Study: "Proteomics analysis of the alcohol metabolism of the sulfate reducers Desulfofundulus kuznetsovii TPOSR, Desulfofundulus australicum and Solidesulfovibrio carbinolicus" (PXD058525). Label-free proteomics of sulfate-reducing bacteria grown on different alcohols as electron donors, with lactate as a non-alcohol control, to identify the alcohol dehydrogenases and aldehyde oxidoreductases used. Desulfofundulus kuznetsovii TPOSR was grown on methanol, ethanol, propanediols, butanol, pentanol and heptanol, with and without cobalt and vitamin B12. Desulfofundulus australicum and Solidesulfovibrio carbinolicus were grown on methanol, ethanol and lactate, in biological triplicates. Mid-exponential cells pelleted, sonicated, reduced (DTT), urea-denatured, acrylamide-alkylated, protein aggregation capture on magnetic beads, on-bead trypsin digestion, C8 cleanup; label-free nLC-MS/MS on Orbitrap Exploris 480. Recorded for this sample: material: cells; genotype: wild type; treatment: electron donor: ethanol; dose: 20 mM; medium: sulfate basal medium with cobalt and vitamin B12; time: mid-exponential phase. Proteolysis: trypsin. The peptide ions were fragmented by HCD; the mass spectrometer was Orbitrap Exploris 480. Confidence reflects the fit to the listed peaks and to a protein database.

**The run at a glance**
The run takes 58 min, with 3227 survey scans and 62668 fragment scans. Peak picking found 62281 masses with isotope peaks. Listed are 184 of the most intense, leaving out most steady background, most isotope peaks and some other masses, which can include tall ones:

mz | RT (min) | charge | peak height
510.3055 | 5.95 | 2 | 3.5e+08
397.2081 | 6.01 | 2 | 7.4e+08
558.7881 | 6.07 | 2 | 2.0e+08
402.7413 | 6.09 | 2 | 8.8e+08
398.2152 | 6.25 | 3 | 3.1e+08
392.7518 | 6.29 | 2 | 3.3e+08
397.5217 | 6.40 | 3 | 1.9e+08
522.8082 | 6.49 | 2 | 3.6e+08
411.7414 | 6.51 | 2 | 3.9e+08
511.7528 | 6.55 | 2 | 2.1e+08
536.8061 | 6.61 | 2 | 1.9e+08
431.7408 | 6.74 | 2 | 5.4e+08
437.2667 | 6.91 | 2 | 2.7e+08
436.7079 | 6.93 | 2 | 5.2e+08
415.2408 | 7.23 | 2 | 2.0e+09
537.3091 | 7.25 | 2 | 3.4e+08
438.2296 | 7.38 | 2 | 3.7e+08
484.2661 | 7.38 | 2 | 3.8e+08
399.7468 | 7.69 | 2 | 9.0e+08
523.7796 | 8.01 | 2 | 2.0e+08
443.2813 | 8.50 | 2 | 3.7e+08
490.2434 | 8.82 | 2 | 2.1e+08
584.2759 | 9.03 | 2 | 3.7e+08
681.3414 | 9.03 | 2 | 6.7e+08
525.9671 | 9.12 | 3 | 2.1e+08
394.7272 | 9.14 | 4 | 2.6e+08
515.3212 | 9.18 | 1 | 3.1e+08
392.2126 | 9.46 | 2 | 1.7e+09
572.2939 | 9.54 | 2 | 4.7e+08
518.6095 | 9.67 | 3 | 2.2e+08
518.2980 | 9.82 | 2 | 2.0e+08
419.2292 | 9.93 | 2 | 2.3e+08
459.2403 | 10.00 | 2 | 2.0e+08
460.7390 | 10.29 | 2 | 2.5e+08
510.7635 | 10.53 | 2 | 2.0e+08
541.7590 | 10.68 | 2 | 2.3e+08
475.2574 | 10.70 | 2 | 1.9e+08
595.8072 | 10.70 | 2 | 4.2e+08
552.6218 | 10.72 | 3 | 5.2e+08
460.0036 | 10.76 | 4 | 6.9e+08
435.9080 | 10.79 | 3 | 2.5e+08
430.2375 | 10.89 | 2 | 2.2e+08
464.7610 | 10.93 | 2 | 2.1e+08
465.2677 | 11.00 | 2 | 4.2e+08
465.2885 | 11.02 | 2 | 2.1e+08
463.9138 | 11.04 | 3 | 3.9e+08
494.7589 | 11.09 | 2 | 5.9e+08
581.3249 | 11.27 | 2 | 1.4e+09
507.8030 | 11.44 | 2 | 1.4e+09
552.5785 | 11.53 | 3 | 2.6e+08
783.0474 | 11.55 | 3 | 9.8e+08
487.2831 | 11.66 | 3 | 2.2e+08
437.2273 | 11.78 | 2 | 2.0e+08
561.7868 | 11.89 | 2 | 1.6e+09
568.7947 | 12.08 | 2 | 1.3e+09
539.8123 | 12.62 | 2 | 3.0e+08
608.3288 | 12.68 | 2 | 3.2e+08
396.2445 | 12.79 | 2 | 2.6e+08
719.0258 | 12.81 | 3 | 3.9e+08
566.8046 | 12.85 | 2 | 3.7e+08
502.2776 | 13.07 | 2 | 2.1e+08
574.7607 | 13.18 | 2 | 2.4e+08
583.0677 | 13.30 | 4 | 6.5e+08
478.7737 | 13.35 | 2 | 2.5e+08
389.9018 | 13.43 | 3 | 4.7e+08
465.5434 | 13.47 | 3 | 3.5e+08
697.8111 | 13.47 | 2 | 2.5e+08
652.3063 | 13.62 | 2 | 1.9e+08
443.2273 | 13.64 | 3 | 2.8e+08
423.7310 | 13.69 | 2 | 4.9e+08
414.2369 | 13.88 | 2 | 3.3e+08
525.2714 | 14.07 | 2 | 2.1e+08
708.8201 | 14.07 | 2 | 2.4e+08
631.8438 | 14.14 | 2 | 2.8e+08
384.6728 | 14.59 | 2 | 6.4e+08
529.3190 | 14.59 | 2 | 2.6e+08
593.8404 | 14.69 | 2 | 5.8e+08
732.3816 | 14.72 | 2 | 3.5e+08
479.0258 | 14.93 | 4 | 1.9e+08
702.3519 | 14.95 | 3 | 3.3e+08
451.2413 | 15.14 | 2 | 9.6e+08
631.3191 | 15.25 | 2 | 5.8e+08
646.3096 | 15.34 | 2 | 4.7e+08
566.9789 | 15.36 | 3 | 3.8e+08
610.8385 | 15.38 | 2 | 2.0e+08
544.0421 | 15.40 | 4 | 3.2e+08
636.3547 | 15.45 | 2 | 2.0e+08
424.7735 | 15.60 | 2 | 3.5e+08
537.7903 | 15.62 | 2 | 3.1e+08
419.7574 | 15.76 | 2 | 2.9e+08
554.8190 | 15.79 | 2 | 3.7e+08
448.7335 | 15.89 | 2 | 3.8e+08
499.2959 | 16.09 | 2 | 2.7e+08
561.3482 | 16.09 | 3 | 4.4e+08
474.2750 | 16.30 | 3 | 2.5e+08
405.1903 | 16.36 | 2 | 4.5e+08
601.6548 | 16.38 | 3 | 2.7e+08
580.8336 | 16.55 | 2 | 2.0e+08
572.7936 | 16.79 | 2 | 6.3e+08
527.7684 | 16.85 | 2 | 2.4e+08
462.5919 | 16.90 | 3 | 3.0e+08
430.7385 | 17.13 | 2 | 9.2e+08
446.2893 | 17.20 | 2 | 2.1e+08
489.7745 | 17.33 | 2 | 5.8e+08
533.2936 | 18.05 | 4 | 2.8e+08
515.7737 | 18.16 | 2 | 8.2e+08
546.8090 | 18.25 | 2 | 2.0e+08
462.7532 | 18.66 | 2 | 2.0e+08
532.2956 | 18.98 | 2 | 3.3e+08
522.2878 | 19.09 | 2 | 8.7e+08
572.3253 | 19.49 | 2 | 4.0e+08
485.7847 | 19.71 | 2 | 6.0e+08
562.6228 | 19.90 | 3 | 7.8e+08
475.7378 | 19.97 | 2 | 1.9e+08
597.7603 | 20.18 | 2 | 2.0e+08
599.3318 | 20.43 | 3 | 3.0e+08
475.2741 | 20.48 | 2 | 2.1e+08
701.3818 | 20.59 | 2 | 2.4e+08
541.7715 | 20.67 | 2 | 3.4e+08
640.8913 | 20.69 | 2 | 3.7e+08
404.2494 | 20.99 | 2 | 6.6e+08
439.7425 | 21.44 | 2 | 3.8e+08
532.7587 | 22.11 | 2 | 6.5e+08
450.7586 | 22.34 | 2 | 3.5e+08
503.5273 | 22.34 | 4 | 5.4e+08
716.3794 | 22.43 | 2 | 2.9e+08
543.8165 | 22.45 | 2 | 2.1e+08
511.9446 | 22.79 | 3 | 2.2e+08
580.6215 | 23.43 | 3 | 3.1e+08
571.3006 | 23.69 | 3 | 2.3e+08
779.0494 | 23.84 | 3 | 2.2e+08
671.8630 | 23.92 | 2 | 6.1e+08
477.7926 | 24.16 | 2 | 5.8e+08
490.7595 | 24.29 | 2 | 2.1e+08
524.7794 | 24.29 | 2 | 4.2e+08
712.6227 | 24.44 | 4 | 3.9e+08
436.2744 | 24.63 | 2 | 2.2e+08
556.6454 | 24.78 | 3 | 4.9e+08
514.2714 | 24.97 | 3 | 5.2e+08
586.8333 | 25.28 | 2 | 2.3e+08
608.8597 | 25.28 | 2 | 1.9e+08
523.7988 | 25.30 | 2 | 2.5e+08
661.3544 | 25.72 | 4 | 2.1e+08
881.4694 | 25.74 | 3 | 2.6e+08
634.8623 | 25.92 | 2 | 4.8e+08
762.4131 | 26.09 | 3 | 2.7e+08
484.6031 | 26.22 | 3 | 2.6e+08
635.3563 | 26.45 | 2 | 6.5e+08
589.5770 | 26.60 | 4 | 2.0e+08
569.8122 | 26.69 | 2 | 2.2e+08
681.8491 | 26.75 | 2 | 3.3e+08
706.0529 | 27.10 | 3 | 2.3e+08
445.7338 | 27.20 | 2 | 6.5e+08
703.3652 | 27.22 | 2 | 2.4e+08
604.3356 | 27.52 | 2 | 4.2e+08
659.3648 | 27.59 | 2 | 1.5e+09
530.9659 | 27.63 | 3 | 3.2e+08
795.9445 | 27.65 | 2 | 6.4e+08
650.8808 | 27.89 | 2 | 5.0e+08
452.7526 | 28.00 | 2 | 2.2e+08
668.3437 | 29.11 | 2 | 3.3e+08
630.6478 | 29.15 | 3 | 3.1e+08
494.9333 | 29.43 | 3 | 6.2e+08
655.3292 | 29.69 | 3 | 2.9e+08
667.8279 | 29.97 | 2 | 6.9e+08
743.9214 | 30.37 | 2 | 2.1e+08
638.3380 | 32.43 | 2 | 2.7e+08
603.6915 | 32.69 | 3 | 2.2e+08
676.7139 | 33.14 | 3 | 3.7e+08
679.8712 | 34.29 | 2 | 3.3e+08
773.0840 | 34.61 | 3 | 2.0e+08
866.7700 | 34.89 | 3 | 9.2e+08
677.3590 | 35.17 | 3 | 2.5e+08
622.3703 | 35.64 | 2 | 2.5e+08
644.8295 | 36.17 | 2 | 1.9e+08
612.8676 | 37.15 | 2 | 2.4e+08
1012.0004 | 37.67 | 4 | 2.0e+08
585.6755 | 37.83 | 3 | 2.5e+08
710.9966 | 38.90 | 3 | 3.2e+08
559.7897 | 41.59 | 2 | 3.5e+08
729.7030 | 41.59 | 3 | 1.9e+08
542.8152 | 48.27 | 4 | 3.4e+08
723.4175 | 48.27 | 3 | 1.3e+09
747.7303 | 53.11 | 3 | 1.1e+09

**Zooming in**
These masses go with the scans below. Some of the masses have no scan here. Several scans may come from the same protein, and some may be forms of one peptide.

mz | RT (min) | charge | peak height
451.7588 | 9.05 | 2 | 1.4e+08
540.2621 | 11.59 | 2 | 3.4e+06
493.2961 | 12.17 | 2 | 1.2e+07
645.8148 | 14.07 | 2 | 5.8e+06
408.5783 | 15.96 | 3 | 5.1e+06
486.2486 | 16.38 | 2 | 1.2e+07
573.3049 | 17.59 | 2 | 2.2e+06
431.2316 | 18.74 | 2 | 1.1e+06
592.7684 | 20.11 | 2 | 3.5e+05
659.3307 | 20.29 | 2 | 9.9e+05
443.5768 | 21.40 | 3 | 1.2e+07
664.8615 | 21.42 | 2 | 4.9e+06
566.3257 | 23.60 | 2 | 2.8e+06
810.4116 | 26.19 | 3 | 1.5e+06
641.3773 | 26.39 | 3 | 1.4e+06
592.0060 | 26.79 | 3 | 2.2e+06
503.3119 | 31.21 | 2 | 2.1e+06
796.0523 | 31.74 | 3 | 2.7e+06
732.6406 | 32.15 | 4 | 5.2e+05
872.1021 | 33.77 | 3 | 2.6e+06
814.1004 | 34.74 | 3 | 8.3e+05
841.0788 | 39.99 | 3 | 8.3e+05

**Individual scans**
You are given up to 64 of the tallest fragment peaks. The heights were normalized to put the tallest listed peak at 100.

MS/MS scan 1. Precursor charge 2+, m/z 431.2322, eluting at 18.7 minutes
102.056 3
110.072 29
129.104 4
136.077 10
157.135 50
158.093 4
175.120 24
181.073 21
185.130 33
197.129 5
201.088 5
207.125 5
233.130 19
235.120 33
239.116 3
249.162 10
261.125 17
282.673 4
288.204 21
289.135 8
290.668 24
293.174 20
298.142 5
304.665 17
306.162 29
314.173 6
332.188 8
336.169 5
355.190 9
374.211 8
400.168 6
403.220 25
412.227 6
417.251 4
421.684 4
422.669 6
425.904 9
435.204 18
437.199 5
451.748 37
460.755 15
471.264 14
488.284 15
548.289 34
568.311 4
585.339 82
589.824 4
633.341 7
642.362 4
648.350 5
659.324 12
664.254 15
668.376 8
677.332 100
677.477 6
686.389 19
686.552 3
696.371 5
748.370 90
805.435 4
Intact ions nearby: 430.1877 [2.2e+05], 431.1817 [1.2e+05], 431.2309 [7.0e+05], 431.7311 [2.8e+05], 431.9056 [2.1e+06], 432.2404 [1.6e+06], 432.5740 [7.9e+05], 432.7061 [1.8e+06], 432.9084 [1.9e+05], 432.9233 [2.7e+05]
Top candidate: LAELEMR (99%)
Protein: PpiC domain-containing protein (C3Y92_09945, A0A4P6HQL4, Solidesulfovibrio carbinolicus)
Peak annotations:
| m/z | ion |
|---|---|
| 175.120 | y1 |
| 306.162 | y2 |
| 435.204 | y3 |
| 548.289 | y4 |
| 677.332 | y5 |
| 748.370 | y6 |
| 185.130 | b2 |
| 314.173 | b3 |
| 158.093 | y1-NH3 |
| 289.135 | y2-NH3 |
| 659.324 | y5-H2O |
| 157.135 | a2 |
| 201.088 | int(AE) |
| 102.056 | immonium E |
Probable co-eluting peptide: PYIPHTPAEIR/3 at m/z 431.91, with b2 261.125, y2 288.204, b3 374.211, y3 417.251, b4 471.264, y4 488.284, y5 585.339, y6 686.389

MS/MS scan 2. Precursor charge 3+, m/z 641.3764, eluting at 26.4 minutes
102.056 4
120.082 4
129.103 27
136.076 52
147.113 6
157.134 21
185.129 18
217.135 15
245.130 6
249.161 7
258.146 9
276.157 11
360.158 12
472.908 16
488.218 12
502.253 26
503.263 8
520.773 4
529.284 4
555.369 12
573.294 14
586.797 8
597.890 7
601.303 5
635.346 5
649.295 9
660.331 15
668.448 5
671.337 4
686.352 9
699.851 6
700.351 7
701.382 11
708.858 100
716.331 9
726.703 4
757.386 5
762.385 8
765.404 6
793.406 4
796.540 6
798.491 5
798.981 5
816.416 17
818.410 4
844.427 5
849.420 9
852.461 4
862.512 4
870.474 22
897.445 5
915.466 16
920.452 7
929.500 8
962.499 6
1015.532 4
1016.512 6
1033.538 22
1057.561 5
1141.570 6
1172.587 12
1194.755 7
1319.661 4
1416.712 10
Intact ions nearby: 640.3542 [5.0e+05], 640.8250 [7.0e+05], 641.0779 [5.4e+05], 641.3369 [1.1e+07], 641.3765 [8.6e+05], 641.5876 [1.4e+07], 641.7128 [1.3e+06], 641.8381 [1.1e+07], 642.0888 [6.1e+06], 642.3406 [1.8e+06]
Top candidate: PTQTQATPTSIKLPVALR (90%)
Protein: CopG family transcriptional regulator (C3Y92_20490, A0A4V0YRF8, Solidesulfovibrio carbinolicus)
Peak annotations:
| m/z | ion |
|---|---|
| 555.369 | y5 |
| 668.448 | y6 |
| 796.540 | y7 |
| 1194.755 | y11 |
| 597.890 | y11++ |
| 798.491 | y15++ |
| 862.512 | y16++ |
Probable co-eluting peptide: LASLKGNGEYIPFDQIDKAPEEK/4 at m/z 641.34, with y1 147.113, b2 185.129, y2 276.157, y4 502.253, y5 573.294, y7 816.416, b9 870.474, y8 929.500, b10 1033.538, y9 1057.561, y10 1172.587, y11 1319.661, y12 1416.712

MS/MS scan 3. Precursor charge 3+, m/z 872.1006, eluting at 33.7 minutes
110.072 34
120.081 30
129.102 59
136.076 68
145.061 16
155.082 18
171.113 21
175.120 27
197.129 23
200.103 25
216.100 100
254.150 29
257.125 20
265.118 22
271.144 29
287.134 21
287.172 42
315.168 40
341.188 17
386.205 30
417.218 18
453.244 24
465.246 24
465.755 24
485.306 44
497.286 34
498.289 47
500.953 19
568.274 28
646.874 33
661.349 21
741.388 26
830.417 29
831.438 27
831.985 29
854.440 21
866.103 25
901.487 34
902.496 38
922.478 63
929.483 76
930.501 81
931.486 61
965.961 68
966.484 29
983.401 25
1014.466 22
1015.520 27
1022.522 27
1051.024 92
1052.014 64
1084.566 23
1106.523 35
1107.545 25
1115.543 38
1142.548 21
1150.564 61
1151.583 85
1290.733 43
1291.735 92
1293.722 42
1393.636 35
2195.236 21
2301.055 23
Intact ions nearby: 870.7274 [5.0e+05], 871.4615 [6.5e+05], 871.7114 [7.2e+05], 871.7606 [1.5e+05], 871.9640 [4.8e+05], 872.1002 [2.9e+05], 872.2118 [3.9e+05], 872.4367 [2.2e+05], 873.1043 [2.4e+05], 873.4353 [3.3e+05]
Top candidate: unknown

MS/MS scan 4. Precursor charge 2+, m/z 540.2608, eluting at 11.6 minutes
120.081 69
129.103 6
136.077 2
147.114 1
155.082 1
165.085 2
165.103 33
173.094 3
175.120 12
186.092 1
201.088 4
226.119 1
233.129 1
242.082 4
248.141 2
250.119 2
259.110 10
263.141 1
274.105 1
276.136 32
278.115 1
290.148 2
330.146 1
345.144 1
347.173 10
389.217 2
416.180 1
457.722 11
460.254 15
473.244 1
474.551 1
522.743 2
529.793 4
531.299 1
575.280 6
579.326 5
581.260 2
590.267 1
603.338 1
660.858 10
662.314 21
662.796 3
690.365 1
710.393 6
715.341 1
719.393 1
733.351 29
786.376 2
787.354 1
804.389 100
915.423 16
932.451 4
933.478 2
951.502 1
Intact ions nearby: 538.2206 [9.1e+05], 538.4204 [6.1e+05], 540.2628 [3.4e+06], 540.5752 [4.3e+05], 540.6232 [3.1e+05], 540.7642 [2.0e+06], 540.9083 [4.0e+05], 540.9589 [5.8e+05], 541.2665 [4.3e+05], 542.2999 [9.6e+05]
Top candidate: FQAASDAVDR (99%)
Protein: Fis family transcriptional regulator (C3Y92_12485, A0A4P6HLD6, Solidesulfovibrio carbinolicus)
Peak annotations:
| m/z | ion |
|---|---|
| 175.120 | y1 |
| 290.148 | y2 |
| 389.217 | y3 |
| 460.254 | y4 |
| 575.280 | y5 |
| 662.314 | y6 |
| 733.351 | y7 |
| 804.389 | y8 |
| 932.451 | y9 |
| 276.136 | b2 |
| 347.173 | b3 |
| 715.341 | y7-H2O |
| 786.376 | y8-H2O |
| 915.423 | y9-NH3 |
| 457.722 | y9-H2O++ |
| 259.110 | b2-NH3 |
| 330.146 | b3-NH3 |
| 248.141 | a2 |
| 274.105 | int(ASD) |
| 345.144 | int(AASD) |
| 120.081 | immonium F |

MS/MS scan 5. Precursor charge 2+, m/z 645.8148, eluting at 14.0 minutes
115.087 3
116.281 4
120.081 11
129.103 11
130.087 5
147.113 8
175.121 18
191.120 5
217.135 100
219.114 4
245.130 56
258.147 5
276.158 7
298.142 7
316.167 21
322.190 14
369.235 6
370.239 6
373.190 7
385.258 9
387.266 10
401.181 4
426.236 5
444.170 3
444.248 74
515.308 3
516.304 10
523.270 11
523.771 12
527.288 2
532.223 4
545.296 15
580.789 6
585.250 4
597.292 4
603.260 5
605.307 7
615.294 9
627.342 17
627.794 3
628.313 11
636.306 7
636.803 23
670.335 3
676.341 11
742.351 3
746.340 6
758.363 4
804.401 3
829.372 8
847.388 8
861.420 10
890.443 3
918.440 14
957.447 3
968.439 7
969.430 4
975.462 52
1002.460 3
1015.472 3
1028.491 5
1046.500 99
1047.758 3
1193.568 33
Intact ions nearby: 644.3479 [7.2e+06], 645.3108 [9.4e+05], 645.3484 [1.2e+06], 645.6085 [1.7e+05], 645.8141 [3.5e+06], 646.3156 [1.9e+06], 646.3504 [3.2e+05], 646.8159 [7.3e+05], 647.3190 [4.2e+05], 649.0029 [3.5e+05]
Top candidate: PFAGGGQMTPAEK (99%)
Protein: Translocation protein TolB (C3Y92_14110, A0A4P6HM55, Solidesulfovibrio carbinolicus)
Peak annotations:
| m/z | ion |
|---|---|
| 147.113 | y1 |
| 276.158 | y2 |
| 444.248 | y4 |
| 545.296 | y5 |
| 676.341 | y6 |
| 804.401 | y7 |
| 861.420 | y8 |
| 918.440 | y9 |
| 975.462 | y10 |
| 1046.500 | y11 |
| 1193.568 | y12 |
| 597.292 | y12++ |
| 245.130 | b2 |
| 316.167 | b3 |
| 373.190 | b4 |
| 615.294 | b7 |
| 746.340 | b8 |
| 847.388 | b9 |
| 1015.472 | b11 |
| 129.103 | y1-H2O |
| 130.087 | y1-NH3 |
| 258.147 | y2-H2O |
| 426.236 | y4-H2O |
| 527.288 | y5-H2O |
| 957.447 | y10-H2O |
| 1028.491 | y11-H2O |
| 829.372 | b9-H2O |
| 217.135 | a2 |
| 636.803 | precursor-H2O++ |
| 191.120 | int(FA-CO) |
| 219.114 | int(FA) |
| 298.142 | int(PAE) |
| 120.081 | immonium F |

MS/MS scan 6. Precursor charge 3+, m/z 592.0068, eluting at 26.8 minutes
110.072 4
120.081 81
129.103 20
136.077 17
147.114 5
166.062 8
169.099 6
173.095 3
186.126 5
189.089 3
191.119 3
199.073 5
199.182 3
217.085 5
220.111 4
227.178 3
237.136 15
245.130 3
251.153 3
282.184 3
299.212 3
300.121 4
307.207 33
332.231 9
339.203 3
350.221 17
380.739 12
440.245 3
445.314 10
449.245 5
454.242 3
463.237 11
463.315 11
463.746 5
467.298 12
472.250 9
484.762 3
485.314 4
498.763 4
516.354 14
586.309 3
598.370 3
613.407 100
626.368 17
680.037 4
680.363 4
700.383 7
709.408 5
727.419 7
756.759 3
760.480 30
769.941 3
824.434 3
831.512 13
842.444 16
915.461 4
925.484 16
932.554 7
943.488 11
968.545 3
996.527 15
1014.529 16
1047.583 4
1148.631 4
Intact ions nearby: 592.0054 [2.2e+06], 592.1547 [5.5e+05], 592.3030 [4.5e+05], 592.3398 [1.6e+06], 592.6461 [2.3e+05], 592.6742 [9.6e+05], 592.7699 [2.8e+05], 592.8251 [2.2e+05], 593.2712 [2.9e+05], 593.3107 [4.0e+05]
Top candidate: VHLLYTDTAFPALGKK (99%)
Protein: tRNA (guanosine(18)-2'-O)-methyltransferase (trmH, A0A4P6I217, Solidesulfovibrio carbinolicus)
Peak annotations:
| m/z | ion |
|---|---|
| 147.114 | y1 |
| 332.231 | y3 |
| 445.314 | y4 |
| 516.354 | y5 |
| 613.407 | y6 |
| 307.207 | y6++ |
| 760.480 | y7 |
| 380.739 | y7++ |
| 831.512 | y8 |
| 932.554 | y9 |
| 1047.583 | y10 |
| 1148.631 | y11 |
| 237.136 | b2 |
| 350.221 | b3 |
| 626.368 | b5 |
| 727.419 | b6 |
| 842.444 | b7 |
| 943.488 | b8 |
| 472.250 | b8++ |
| 1014.529 | b9 |
| 129.103 | y1-H2O |
| 709.408 | b6-H2O |
| 824.434 | b7-H2O |
| 925.484 | b8-H2O |
| 463.237 | b8-H2O++ |
| 996.527 | b9-H2O |
| 498.763 | b9-H2O++ |
| 598.370 | a5 |
| 169.099 | int(PA) |
| 173.095 | int(TA) |
| 186.126 | int(GK) |
| 189.089 | int(TD-CO) |
| 199.073 | int(TD-H2O) |
| 199.182 | int(LL-CO) |
| 217.085 | int(TD) |
| 227.178 | int(LL) |
| 245.130 | int(FP) |
| 251.153 | int(HL) |
| 282.184 | int(PAL) |
| 339.203 | int(PALG) |
| 467.298 | int(PALGK) |
| 110.072 | immonium H |
| 120.081 | immonium F |
| 136.077 | immonium Y |

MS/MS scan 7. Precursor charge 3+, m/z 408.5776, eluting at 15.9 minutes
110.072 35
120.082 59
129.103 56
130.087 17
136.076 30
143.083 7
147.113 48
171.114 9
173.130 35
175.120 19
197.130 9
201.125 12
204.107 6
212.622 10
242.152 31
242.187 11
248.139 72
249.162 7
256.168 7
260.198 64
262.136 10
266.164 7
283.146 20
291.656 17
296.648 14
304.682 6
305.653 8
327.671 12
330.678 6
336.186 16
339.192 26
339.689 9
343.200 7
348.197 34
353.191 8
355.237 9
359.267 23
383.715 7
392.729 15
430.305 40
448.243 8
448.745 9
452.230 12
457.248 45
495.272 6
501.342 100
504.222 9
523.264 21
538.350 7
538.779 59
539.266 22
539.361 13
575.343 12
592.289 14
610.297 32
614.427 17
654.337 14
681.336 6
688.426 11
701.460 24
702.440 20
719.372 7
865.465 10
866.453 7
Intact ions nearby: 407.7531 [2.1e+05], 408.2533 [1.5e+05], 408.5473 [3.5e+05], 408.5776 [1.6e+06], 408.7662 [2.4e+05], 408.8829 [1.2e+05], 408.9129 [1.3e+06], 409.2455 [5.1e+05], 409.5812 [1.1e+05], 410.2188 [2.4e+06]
Top candidate: HKDAASLAAVLK (99%)
Protein: tRNA (guanosine(18)-2'-O)-methyltransferase (trmH, A0A4P6I217, Solidesulfovibrio carbinolicus)
Peak annotations:
| m/z | ion |
|---|---|
| 147.113 | y1 |
| 260.198 | y2 |
| 359.267 | y3 |
| 430.305 | y4 |
| 501.342 | y5 |
| 614.427 | y6 |
| 701.460 | y7 |
| 266.164 | b2 |
| 452.230 | b4 |
| 523.264 | b5 |
| 262.136 | b5++ |
| 610.297 | b6 |
| 305.653 | b6++ |
| 865.465 | b9 |
| 129.103 | y1-H2O |
| 130.087 | y1-NH3 |
| 242.187 | y2-H2O |
| 592.289 | b6-H2O |
| 296.648 | b6-H2O++ |
| 353.191 | a3 |
| 495.272 | a5 |
| 242.152 | int(AAV) |
| 256.168 | int(LAA) |
| 343.200 | int(AASL) |
| 355.237 | int(LAAV) |
| 110.072 | immonium H |

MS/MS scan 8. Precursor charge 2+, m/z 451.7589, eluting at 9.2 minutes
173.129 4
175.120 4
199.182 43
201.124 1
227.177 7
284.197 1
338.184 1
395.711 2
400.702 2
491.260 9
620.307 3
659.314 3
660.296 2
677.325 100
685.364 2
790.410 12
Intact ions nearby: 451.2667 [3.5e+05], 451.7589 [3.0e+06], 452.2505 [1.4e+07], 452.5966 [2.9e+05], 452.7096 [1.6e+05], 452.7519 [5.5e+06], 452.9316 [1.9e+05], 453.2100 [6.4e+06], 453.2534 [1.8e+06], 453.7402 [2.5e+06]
Top candidate: TVEVKGNR (25%)
Protein: Uncharacterized protein (SAMN02745218_01771, A0A1M5A2D5, Desulfofundulus australicus), if the peptide is right
Peak annotations:
| m/z | ion |
|---|---|
| 175.120 | y1 |
| 201.124 | b2 |
| 685.364 | y6-NH3 |
| 173.129 | a2 |

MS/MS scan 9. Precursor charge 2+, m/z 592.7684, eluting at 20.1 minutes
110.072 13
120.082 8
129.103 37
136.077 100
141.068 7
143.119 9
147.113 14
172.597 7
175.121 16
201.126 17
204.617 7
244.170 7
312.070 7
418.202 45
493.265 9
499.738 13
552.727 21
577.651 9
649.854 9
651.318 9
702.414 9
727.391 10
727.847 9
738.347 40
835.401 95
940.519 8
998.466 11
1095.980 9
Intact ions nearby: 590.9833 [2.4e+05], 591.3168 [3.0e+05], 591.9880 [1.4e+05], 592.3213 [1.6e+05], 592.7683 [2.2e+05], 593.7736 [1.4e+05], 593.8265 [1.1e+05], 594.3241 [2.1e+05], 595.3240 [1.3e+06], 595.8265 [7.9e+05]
Top candidate: ADYPSEAFER (99%)
Protein: PpiC domain-containing protein (C3Y92_09945, A0A4P6HQL4, Solidesulfovibrio carbinolicus)
Peak annotations:
| m/z | ion |
|---|---|
| 175.121 | y1 |
| 651.318 | y5 |
| 738.347 | y6 |
| 835.401 | y7 |
| 418.202 | y7++ |
| 998.466 | y8 |
| 499.738 | y8++ |
| 120.082 | immonium F |
| 136.077 | immonium Y |

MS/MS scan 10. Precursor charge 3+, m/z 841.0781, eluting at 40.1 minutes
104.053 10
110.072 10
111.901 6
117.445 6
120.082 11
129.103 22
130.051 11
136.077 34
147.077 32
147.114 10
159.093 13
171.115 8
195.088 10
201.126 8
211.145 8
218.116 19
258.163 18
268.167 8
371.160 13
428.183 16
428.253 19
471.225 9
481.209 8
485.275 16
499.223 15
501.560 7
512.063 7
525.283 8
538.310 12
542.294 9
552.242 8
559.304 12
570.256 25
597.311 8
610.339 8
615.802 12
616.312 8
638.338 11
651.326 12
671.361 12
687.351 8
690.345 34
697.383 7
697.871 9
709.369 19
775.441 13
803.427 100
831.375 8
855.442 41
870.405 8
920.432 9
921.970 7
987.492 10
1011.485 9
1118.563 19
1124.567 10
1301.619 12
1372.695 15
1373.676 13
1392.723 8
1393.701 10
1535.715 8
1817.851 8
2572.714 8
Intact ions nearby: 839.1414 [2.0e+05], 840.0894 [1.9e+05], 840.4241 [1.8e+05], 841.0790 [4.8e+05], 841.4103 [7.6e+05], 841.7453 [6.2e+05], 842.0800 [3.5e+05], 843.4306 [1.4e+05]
Top candidate: HGAPPVMIPTGDGAAYMPSWGPLAQ (99%)
Protein: Translocation protein TolB (C3Y92_14110, A0A4P6HM55, Solidesulfovibrio carbinolicus)
Peak annotations:
| m/z | ion |
|---|---|
| 147.077 | y1 |
| 218.116 | y2 |
| 428.253 | y4 |
| 485.275 | y5 |
| 671.361 | y6 |
| 855.442 | y8 |
| 195.088 | b2 |
| 559.304 | b6 |
| 690.345 | b7 |
| 803.427 | b8 |
| 615.802 | b13++ |
| 1301.619 | b14 |
| 651.326 | b14++ |
| 1372.695 | b15 |
| 1535.715 | b16 |
| 130.051 | y1-NH3 |
| 211.145 | int(IP) |
| 268.167 | int(GPL) |
| 371.160 | int(PTGD) |
| 428.183 | int(PTGDG) |
| 538.310 | int(PPVMI) |
| 638.338 | int(PSWGPL) |
| 104.053 | immonium M |
| 110.072 | immonium H |
| 136.077 | immonium Y |
| 159.093 | immonium W |

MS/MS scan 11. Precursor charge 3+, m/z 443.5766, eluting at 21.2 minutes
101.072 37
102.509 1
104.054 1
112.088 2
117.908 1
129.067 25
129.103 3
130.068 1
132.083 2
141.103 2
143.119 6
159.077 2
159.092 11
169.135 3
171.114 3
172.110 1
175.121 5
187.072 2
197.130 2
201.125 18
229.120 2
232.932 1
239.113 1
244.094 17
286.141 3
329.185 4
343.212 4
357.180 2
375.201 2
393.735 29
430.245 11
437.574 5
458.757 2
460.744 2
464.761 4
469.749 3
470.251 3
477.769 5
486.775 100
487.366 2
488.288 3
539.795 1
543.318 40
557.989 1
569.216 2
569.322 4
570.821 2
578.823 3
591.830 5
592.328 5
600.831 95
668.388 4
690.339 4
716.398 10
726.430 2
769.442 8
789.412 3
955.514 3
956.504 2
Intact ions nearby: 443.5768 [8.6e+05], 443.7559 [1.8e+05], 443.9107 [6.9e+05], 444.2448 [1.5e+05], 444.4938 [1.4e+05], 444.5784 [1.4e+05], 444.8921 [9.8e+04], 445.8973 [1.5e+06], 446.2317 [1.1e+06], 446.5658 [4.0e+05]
Top candidate: GADIWTVRPTGR (99%)
Protein: Translocation protein TolB (C3Y92_14110, A0A4P6HM55, Solidesulfovibrio carbinolicus)
Peak annotations:
| m/z | ion |
|---|---|
| 175.121 | y1 |
| 430.245 | y4 |
| 343.212 | y6++ |
| 393.735 | y7++ |
| 486.775 | y8++ |
| 543.318 | y9++ |
| 600.831 | y10++ |
| 129.067 | b2 |
| 244.094 | b3 |
| 357.180 | b4 |
| 569.322 | y5-NH3 |
| 668.388 | y6-NH3 |
| 769.442 | y7-NH3 |
| 955.514 | y8-NH3 |
| 477.769 | y8-H2O++ |
| 591.830 | y10-H2O++ |
| 101.072 | a2 |
| 329.185 | a4 |
| 437.574 | precursor-H2O+++ |
| 159.077 | int(TG) |
| 187.072 | int(AD) |
| 201.125 | int(TV) |
| 229.120 | int(DI) |
| 112.088 | immonium R-NH3 |
| 159.092 | immonium W |
| 130.068 | b2 M+1 |
| 592.328 | y10-H2O++ M+1 |
Probable co-eluting peptide: AVDLLAER/2 at m/z 443.75, with b2 171.114, b3 286.141, y3 375.201, y4 488.288, y6 716.398

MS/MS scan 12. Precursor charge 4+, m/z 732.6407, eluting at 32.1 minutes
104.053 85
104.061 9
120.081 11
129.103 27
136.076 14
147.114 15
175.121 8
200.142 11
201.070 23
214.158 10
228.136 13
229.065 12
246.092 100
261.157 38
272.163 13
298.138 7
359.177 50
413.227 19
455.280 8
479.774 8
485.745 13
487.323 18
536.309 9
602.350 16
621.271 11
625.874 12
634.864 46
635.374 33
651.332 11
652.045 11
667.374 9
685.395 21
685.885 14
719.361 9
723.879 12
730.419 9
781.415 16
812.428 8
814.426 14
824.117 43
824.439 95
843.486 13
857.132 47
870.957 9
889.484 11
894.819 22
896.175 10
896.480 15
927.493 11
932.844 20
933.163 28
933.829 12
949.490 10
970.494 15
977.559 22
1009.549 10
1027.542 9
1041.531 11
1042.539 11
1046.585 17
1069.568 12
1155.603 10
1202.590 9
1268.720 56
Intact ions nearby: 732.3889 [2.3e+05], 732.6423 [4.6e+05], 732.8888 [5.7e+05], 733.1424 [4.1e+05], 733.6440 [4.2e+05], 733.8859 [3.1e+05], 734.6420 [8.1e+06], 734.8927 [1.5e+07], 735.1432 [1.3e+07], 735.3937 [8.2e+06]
Top candidate: MNLVQARPFAGGGQMTPAEKLQDLINK (90%)
Protein: Translocation protein TolB (C3Y92_14110, A0A4P6HM55, Solidesulfovibrio carbinolicus)
Peak annotations:
| m/z | ion |
|---|---|
| 147.114 | y1 |
| 261.157 | y2 |
| 487.323 | y4 |
| 602.350 | y5 |
| 730.419 | y6 |
| 843.486 | y7 |
| 1268.720 | y11 |
| 634.864 | y11++ |
| 685.395 | y12++ |
| 781.415 | y22+++ |
| 857.132 | y24+++ |
| 894.819 | y25+++ |
| 932.844 | y26+++ |
| 246.092 | b2 |
| 359.177 | b3 |
| 129.103 | y1-H2O |
| 927.493 | y18-NH3++ |
| 229.065 | b2-NH3 |
| 200.142 | int(NL-CO) |
| 228.136 | int(NL) |
| 298.138 | int(PAE) |
| 104.053 | immonium M |
| 120.081 | immonium F |

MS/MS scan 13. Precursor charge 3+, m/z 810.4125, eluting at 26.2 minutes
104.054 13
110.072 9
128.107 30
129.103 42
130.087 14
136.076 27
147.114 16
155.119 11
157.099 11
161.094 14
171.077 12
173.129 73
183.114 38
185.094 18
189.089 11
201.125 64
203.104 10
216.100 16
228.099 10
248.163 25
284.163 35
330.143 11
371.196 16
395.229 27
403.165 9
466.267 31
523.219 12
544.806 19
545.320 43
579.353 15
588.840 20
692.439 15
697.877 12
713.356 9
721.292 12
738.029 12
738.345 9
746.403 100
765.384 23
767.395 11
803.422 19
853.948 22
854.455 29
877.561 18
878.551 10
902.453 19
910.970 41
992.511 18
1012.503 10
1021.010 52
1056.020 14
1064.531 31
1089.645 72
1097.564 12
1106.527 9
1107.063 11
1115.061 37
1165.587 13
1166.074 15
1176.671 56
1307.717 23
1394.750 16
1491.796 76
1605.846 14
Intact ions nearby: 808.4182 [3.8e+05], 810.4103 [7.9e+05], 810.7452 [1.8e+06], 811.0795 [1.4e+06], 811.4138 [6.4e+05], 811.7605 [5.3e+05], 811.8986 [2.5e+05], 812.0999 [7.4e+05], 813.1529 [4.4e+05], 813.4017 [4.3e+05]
Top candidate: VTTSGYNTNPSMSPDGKLIAFTK (99%)
Protein: Translocation protein TolB (C3Y92_14110, A0A4P6HM55, Solidesulfovibrio carbinolicus)
Peak annotations:
| m/z | ion |
|---|---|
| 147.114 | y1 |
| 248.163 | y2 |
| 395.229 | y3 |
| 466.267 | y4 |
| 579.353 | y5 |
| 692.439 | y6 |
| 877.561 | y8 |
| 1089.645 | y10 |
| 545.320 | y10++ |
| 1176.671 | y11 |
| 588.840 | y11++ |
| 1307.717 | y12 |
| 1394.750 | y13 |
| 697.877 | y13++ |
| 1491.796 | y14 |
| 746.403 | y14++ |
| 1605.846 | y15 |
| 803.422 | y15++ |
| 853.948 | y16++ |
| 910.970 | y17++ |
| 992.511 | y18++ |
| 1021.010 | y19++ |
| 1064.531 | y20++ |
| 1115.061 | y21++ |
| 1165.587 | y22++ |
| 201.125 | b2 |
| 129.103 | y1-H2O |
| 130.087 | y1-NH3 |
| 902.453 | y17-NH3++ |
| 1012.503 | y19-NH3++ |
| 1056.020 | y20-NH3++ |
| 1106.527 | y21-NH3++ |
| 183.114 | b2-H2O |
| 284.163 | b3-H2O |
| 371.196 | b4-H2O |
| 173.129 | a2 |
| 157.099 | int(PS-CO) |
| 161.094 | int(TS-CO) |
| 171.077 | int(TS-H2O) |
| 185.094 | int(PS) |
| 189.089 | int(TS) |
| 203.104 | int(TT) |
| 216.100 | int(NT) |
| 330.143 | int(NTN) |
| 403.165 | int(PSMS) |
| 104.054 | immonium M |
| 136.076 | immonium Y |
| 854.455 | y16++ M+1 |

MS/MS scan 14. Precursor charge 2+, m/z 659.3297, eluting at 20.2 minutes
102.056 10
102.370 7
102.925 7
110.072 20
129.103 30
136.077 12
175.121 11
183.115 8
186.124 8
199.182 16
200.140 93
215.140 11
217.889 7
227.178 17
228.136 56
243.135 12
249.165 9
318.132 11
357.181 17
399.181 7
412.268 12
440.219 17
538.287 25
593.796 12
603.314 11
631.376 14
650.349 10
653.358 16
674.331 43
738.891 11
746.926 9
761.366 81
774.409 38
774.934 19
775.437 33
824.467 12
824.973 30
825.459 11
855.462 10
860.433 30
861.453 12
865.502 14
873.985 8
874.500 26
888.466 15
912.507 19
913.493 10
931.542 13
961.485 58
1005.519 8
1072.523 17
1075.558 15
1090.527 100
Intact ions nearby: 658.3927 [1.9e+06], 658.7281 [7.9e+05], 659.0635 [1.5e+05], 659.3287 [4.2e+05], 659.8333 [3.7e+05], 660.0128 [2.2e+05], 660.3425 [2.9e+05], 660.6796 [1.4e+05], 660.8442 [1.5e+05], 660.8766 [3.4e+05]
Top candidate: NIETVSPEAMAR (99%)
Protein: Fis family transcriptional regulator (C3Y92_12485, A0A4P6HLD6, Solidesulfovibrio carbinolicus)
Peak annotations:
| m/z | ion |
|---|---|
| 175.121 | y1 |
| 674.331 | y6 |
| 761.366 | y7 |
| 860.433 | y8 |
| 961.485 | y9 |
| 1090.527 | y10 |
| 228.136 | b2 |
| 357.181 | b3 |
| 1072.523 | y10-H2O |
| 593.796 | y11-NH3++ |
| 440.219 | b4-H2O |
| 200.140 | a2 |
| 215.140 | int(IE-CO) |
| 243.135 | int(IE) |
| 102.056 | immonium E |

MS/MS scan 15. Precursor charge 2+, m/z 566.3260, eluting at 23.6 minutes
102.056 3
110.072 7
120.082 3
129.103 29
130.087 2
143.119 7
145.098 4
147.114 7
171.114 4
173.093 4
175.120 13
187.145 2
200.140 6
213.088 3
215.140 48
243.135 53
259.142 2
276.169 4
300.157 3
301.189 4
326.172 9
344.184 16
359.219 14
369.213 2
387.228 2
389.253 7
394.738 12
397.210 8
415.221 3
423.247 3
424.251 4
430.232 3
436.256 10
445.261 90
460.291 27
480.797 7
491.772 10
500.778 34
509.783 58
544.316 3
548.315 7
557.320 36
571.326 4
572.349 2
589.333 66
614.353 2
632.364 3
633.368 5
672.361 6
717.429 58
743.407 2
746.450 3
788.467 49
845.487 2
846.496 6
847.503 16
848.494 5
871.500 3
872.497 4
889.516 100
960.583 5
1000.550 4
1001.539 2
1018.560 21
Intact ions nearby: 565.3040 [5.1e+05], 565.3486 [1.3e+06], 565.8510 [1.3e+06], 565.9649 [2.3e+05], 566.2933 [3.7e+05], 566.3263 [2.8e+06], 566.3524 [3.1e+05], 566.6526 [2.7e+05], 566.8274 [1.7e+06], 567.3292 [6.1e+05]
Top candidate: unknown

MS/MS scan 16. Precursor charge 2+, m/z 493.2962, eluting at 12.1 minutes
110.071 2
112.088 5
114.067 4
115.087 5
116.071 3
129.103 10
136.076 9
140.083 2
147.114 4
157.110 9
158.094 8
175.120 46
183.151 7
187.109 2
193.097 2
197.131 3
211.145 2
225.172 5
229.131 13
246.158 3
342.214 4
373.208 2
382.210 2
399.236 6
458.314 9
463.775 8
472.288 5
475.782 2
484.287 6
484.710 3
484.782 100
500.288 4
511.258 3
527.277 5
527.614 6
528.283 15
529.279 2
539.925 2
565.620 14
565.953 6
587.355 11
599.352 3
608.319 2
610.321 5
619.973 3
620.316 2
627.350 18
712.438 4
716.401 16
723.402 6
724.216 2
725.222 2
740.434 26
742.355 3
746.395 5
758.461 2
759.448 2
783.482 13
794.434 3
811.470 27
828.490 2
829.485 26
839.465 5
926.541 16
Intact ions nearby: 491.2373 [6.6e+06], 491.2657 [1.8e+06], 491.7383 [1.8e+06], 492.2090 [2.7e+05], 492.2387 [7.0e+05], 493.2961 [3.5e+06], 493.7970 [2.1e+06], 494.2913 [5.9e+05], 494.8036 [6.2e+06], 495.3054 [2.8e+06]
Top candidate: RIEEVLAR (99%)
Protein: tRNA (guanosine(18)-2'-O)-methyltransferase (trmH, A0A4P6I217, Solidesulfovibrio carbinolicus)
Peak annotations:
| m/z | ion |
|---|---|
| 175.120 | y1 |
| 246.158 | y2 |
| 458.314 | y4 |
| 587.355 | y5 |
| 716.401 | y6 |
| 829.485 | y7 |
| 399.236 | b3 |
| 528.283 | b4 |
| 627.350 | b5 |
| 740.434 | b6 |
| 811.470 | b7 |
| 157.110 | y1-H2O |
| 158.094 | y1-NH3 |
| 229.131 | y2-NH3 |
| 342.214 | y3-NH3 |
| 382.210 | b3-NH3 |
| 511.258 | b4-NH3 |
| 610.321 | b5-NH3 |
| 723.402 | b6-NH3 |
| 500.288 | a4 |
| 599.352 | a5 |
| 712.438 | a6 |
| 783.482 | a7 |
| 484.287 | precursor-H2O++ |
| 484.782 | precursor-NH3++ |
| 112.088 | immonium R-NH3 |

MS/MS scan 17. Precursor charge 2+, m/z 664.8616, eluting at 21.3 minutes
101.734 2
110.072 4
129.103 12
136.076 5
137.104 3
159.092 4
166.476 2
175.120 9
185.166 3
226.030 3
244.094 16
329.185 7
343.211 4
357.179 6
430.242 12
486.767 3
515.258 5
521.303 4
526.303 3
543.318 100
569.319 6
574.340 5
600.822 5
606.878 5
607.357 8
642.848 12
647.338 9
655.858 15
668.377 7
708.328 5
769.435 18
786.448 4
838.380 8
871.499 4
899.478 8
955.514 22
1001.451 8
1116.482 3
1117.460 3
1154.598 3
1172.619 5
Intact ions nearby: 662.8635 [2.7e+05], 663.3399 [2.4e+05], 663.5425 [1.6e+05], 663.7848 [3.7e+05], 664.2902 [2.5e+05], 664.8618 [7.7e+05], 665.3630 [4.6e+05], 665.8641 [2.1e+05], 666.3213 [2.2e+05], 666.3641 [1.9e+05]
The same neutral mass as scan 11, in a different charge state and at about the same time. Recurring here: that scan's b3, b4, y1, y4, y6++, y8++, y9++ and y10++.
Top candidate: GADIWTVRPTGR (99%)
Protein: Translocation protein TolB (C3Y92_14110, A0A4P6HM55, Solidesulfovibrio carbinolicus)
Peak annotations:
| m/z | ion |
|---|---|
| 175.120 | y1 |
| 430.242 | y4 |
| 343.211 | y6++ |
| 486.767 | y8++ |
| 543.318 | y9++ |
| 600.822 | y10++ |
| 244.094 | b3 |
| 357.179 | b4 |
| 899.478 | b8 |
| 1154.598 | b11 |
| 569.319 | y5-NH3 |
| 668.377 | y6-NH3 |
| 769.435 | y7-NH3 |
| 955.514 | y8-NH3 |
| 329.185 | a4 |
| 655.858 | precursor-H2O++ |
| 159.092 | immonium W |

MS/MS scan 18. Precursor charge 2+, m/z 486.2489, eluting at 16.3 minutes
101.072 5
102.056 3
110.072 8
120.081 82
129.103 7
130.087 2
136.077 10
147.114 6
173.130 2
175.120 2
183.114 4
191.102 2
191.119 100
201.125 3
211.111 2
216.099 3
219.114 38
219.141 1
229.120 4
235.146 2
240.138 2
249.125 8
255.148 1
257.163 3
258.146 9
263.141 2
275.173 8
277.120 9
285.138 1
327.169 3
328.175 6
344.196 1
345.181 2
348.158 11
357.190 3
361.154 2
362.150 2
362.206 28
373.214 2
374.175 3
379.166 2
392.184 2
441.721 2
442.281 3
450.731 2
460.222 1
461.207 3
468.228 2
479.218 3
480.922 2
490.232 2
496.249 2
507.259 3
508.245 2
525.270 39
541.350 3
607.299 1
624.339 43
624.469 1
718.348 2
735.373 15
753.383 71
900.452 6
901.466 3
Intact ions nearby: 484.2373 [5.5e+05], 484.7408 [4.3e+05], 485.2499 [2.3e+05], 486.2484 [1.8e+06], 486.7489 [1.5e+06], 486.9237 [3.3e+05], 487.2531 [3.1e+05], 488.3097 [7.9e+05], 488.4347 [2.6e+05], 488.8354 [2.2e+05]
Top candidate: AFEVYSQK (99%)
Protein: Translocation protein TolB (C3Y92_14110, A0A4P6HM55, Solidesulfovibrio carbinolicus)
Peak annotations:
| m/z | ion |
|---|---|
| 147.114 | y1 |
| 275.173 | y2 |
| 362.206 | y3 |
| 525.270 | y4 |
| 263.141 | y4++ |
| 624.339 | y5 |
| 753.383 | y6 |
| 900.452 | y7 |
| 450.731 | y7++ |
| 219.114 | b2 |
| 348.158 | b3 |
| 129.103 | y1-H2O |
| 130.087 | y1-NH3 |
| 257.163 | y2-H2O |
| 258.146 | y2-NH3 |
| 344.196 | y3-H2O |
| 345.181 | y3-NH3 |
| 507.259 | y4-H2O |
| 508.245 | y4-NH3 |
| 735.373 | y6-H2O |
| 441.721 | y7-H2O++ |
| 191.119 | a2 |
| 201.125 | int(EV-CO) |
| 211.111 | int(EV-H2O) |
| 216.099 | int(SQ) |
| 229.120 | int(EV) |
| 249.125 | int(FE-CO) |
| 277.120 | int(FE) |
| 361.154 | int(YSQ-H2O) |
| 374.175 | int(EVY-H2O) |
| 379.166 | int(YSQ) |
| 392.184 | int(EVY) |
| 479.218 | int(EVYS) |
| 101.072 | immonium Q |
| 102.056 | immonium E |
| 120.081 | immonium F |
| 136.077 | immonium Y |

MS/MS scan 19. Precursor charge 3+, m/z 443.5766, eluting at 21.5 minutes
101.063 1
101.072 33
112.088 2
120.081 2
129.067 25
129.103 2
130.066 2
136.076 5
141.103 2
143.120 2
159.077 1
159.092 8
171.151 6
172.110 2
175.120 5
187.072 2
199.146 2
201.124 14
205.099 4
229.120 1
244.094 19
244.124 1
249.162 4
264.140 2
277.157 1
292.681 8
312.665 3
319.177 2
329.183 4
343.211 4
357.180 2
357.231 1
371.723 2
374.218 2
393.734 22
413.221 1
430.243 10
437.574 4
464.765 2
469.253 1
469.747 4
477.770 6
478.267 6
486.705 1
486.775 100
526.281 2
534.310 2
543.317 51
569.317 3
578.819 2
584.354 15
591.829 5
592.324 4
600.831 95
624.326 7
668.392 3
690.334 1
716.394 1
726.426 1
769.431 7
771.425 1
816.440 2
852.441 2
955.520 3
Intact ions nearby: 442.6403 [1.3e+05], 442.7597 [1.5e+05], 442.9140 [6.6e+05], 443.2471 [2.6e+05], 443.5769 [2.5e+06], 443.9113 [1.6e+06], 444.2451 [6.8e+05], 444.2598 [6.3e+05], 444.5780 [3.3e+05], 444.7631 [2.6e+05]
Same precursor as scan 11 and at about the same time. Shared peaks include that scan's b4, y1, y4, y6++, y7++, y8++, y9++ and y10++.
Top candidate: GADIWTVRPTGR (99%)
Protein: Translocation protein TolB (C3Y92_14110, A0A4P6HM55, Solidesulfovibrio carbinolicus)
Peak annotations:
| m/z | ion |
|---|---|
| 175.120 | y1 |
| 430.243 | y4 |
| 343.211 | y6++ |
| 393.734 | y7++ |
| 486.775 | y8++ |
| 543.317 | y9++ |
| 600.831 | y10++ |
| 129.067 | b2 |
| 244.094 | b3 |
| 357.180 | b4 |
| 413.221 | y4-NH3 |
| 569.317 | y5-NH3 |
| 668.392 | y6-NH3 |
| 769.431 | y7-NH3 |
| 955.520 | y8-NH3 |
| 477.770 | y8-H2O++ |
| 534.310 | y9-H2O++ |
| 591.829 | y10-H2O++ |
| 592.324 | y10-NH3++ |
| 101.072 | a2 |
| 329.183 | a4 |
| 437.574 | precursor-H2O+++ |
| 159.077 | int(TG) |
| 187.072 | int(AD) |
| 201.124 | int(TV) |
| 229.120 | int(DI) |
| 112.088 | immonium R-NH3 |
| 159.092 | immonium W |
| 478.267 | y8-H2O++ M+1 |

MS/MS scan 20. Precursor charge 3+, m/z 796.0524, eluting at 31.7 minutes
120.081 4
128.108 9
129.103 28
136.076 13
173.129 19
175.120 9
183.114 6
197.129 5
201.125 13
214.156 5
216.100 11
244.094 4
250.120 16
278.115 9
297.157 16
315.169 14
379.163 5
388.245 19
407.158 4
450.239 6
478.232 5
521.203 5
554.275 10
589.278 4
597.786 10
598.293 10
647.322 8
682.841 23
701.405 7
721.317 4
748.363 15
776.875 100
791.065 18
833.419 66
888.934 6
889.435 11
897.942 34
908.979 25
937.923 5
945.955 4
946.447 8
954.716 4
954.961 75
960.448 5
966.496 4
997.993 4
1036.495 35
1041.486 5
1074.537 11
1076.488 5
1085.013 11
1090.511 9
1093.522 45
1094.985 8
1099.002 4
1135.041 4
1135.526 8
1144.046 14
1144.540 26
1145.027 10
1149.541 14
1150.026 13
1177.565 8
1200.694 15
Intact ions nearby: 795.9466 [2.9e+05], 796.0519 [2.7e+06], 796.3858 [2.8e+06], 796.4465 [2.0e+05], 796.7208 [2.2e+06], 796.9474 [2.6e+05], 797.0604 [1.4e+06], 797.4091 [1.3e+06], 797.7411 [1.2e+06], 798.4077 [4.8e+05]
Top candidate: VTNYNELGMAVSPSWSFDGRR (99%)
Protein: Translocation protein TolB (C3Y92_14110, A0A4P6HM55, Solidesulfovibrio carbinolicus)
Peak annotations:
| m/z | ion |
|---|---|
| 175.120 | y1 |
| 388.245 | y3 |
| 554.275 | y9++ |
| 597.786 | y10++ |
| 647.322 | y11++ |
| 682.841 | y12++ |
| 748.363 | y13++ |
| 776.875 | y14++ |
| 833.419 | y15++ |
| 897.942 | y16++ |
| 954.961 | y17++ |
| 1036.495 | y18++ |
| 1093.522 | y19++ |
| 1144.046 | y20++ |
| 201.125 | b2 |
| 315.169 | b3 |
| 478.232 | b4 |
| 721.317 | b6 |
| 1090.511 | y9-NH3 |
| 589.278 | y10-NH3++ |
| 888.934 | y16-H2O++ |
| 889.435 | y16-NH3++ |
| 945.955 | y17-H2O++ |
| 946.447 | y17-NH3++ |
| 1085.013 | y19-NH3++ |
| 1135.041 | y20-H2O++ |
| 1135.526 | y20-NH3++ |
| 183.114 | b2-H2O |
| 297.157 | b3-H2O |
| 1076.488 | b10-NH3 |
| 173.129 | a2 |
| 450.239 | a4 |
| 216.100 | int(TN) |
| 244.094 | int(NE) |
| 250.120 | int(NY-CO) |
| 278.115 | int(NY) |
| 379.163 | int(TNY) |
| 407.158 | int(YNE) |
| 521.203 | int(NYNE) |
| 120.081 | immonium F |
| 136.076 | immonium Y |
| 598.293 | y10++ M+1 |
| 1144.540 | y20++ M+1 |

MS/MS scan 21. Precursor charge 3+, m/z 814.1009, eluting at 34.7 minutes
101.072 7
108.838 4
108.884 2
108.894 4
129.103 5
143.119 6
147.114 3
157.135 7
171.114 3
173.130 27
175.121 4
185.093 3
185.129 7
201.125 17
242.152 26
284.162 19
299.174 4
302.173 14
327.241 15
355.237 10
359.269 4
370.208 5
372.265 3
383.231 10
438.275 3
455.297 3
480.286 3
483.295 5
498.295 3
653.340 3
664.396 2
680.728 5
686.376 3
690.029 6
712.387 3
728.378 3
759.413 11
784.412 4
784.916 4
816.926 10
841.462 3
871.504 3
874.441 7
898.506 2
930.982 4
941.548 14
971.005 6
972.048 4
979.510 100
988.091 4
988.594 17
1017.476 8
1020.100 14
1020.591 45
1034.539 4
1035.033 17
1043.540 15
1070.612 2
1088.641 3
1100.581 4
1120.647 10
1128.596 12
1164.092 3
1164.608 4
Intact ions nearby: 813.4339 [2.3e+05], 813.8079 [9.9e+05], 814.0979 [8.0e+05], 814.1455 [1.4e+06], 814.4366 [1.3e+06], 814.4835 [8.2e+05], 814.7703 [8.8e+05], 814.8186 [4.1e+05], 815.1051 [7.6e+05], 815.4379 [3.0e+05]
Top candidate: LAGLQPLDDFGTRDPQLSEIVR (99%)
Protein: Fis family transcriptional regulator (C3Y92_12485, A0A4P6HLD6, Solidesulfovibrio carbinolicus)
Peak annotations:
| m/z | ion |
|---|---|
| 175.121 | y1 |
| 941.548 | y8 |
| 759.413 | y13++ |
| 816.926 | y14++ |
| 874.441 | y15++ |
| 930.982 | y16++ |
| 979.510 | y17++ |
| 1043.540 | y18++ |
| 1128.596 | y20++ |
| 185.129 | b2 |
| 242.152 | b3 |
| 355.237 | b4 |
| 483.295 | b5 |
| 971.005 | y17-NH3++ |
| 1034.539 | y18-H2O++ |
| 1035.033 | y18-NH3++ |
| 157.135 | a2 |
| 327.241 | a4 |
| 455.297 | a5 |
| 143.119 | int(GL-CO) |
| 171.114 | int(GL) |
| 173.130 | int(LS-CO) |
| 201.125 | int(LS) |
| 299.174 | int(GLQ) |
| 370.208 | int(AGLQ) |
| 101.072 | immonium Q |

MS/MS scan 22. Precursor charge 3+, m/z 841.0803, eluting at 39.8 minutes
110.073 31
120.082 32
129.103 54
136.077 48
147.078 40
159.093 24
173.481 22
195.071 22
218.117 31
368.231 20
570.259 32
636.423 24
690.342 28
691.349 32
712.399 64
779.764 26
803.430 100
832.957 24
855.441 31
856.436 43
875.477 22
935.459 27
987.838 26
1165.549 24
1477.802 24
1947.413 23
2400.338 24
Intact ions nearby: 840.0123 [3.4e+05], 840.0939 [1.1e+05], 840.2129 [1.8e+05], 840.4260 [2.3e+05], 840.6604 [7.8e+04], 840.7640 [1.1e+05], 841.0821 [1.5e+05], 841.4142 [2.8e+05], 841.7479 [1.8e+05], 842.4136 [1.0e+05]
Same precursor as scan 10 and at about the same time. Recurring here: scan 10's b7, b8, y1, y2 and y8.
Top candidate: HGAPPVMIPTGDGAAYMPSWGPLAQ (60%)
Protein: Translocation protein TolB (C3Y92_14110, A0A4P6HM55, Solidesulfovibrio carbinolicus), if the peptide is right
Peak annotations:
| m/z | ion |
|---|---|
| 147.078 | y1 |
| 218.117 | y2 |
| 855.441 | y8 |
| 690.342 | b7 |
| 803.430 | b8 |
| 110.073 | immonium H |
| 136.077 | immonium Y |
| 159.093 | immonium W |

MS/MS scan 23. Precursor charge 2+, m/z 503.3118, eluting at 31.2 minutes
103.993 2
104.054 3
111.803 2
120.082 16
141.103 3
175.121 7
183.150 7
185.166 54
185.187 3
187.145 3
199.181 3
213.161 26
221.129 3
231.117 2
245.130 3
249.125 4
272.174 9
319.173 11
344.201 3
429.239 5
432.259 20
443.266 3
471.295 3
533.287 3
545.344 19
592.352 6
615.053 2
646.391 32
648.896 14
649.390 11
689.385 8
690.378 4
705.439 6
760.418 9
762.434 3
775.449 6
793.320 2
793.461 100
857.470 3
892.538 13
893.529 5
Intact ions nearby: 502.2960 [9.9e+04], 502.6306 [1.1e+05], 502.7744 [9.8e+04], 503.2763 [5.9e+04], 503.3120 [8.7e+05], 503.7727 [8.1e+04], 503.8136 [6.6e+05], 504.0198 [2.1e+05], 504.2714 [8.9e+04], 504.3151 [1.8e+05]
Top candidate: IVFTLIGSR (99%)
Protein: Translocation protein TolB (C3Y92_14110, A0A4P6HM55, Solidesulfovibrio carbinolicus)
Peak annotations:
| m/z | ion |
|---|---|
| 175.121 | y1 |
| 319.173 | y3 |
| 432.259 | y4 |
| 545.344 | y5 |
| 646.391 | y6 |
| 793.461 | y7 |
| 892.538 | y8 |
| 213.161 | b2 |
| 245.130 | y2-NH3 |
| 775.449 | y7-H2O |
| 443.266 | b4-H2O |
| 185.166 | a2 |
| 221.129 | int(FT-CO) |
| 231.117 | int(FT-H2O) |
| 249.125 | int(FT) |
| 120.082 | immonium F |

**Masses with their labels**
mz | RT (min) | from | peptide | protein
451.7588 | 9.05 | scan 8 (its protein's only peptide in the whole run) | TVEVKGNR (only a guess) | Uncharacterized protein (A0A1M5A2D5), if the peptide is right (rests on one peptide)
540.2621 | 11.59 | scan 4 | FQAASDAVDR | Fis family transcriptional regulator (A0A4P6HLD6)
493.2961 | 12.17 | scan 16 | RIEEVLAR | trmH
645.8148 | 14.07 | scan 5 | PFAGGGQMTPAEK | Translocation protein TolB (A0A4P6HM55)
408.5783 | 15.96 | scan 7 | HKDAASLAAVLK | trmH
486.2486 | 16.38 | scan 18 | AFEVYSQK | Translocation protein TolB (A0A4P6HM55)
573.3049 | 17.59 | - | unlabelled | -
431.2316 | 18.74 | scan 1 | LAELEMR | PpiC domain-containing protein (A0A4P6HQL4)
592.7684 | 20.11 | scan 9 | ADYPSEAFER | PpiC domain-containing protein (A0A4P6HQL4)
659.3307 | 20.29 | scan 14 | NIETVSPEAMAR | Fis family transcriptional regulator (A0A4P6HLD6)
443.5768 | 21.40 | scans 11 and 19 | GADIWTVRPTGR | Translocation protein TolB (A0A4P6HM55)
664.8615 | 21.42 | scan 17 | GADIWTVRPTGR | Translocation protein TolB (A0A4P6HM55)
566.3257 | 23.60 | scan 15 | unlabelled | -
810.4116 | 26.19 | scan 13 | VTTSGYNTNPSMSPDGKLIAFTK | Translocation protein TolB (A0A4P6HM55)
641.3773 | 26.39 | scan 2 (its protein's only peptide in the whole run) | PTQTQATPTSIKLPVALR | CopG family transcriptional regulator (A0A4V0YRF8) (rests on one peptide)
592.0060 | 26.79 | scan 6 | VHLLYTDTAFPALGKK | trmH
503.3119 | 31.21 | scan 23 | IVFTLIGSR | Translocation protein TolB (A0A4P6HM55)
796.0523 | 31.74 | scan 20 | VTNYNELGMAVSPSWSFDGRR | Translocation protein TolB (A0A4P6HM55)
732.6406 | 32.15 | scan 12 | MNLVQARPFAGGGQMTPAEKLQDLINK | Translocation protein TolB (A0A4P6HM55)
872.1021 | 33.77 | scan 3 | unlabelled | -
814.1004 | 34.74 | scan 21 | LAGLQPLDDFGTRDPQLSEIVR | Fis family transcriptional regulator (A0A4P6HLD6)
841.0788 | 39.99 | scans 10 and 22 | HGAPPVMIPTGDGAAYMPSWGPLAQ | Translocation protein TolB (A0A4P6HM55)

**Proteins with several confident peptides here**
- Scans 1 and 9: 2 peptides of PpiC domain-containing protein (C3Y92_09945, A0A4P6HQL4, Solidesulfovibrio carbinolicus). These scans cover residues 45-51 and 112-121 of its 594 residues.
- Scans 4, 14 and 21: 3 peptides of Fis family transcriptional regulator (C3Y92_12485, A0A4P6HLD6, Solidesulfovibrio carbinolicus). These scans cover residues 132-153, 337-348 and 406-415 of its 445 residues.
- Scans 5, 10, 11, 12, 13, 17, 18, 19, 20 and 23: 8 peptides of Translocation protein TolB (C3Y92_14110, A0A4P6HM55, Solidesulfovibrio carbinolicus). These scans cover residues 46-72, 131-138, 189-200, 205-234, 337-359 and 417-441 of its 441 residues. Scan 22 may belong here too.
- Scans 6, 7 and 16: 3 peptides of tRNA (guanosine(18)-2'-O)-methyltransferase (trmH, A0A4P6I217, Solidesulfovibrio carbinolicus). These scans cover residues 12-19, 52-67 and 81-92 of its 196 residues.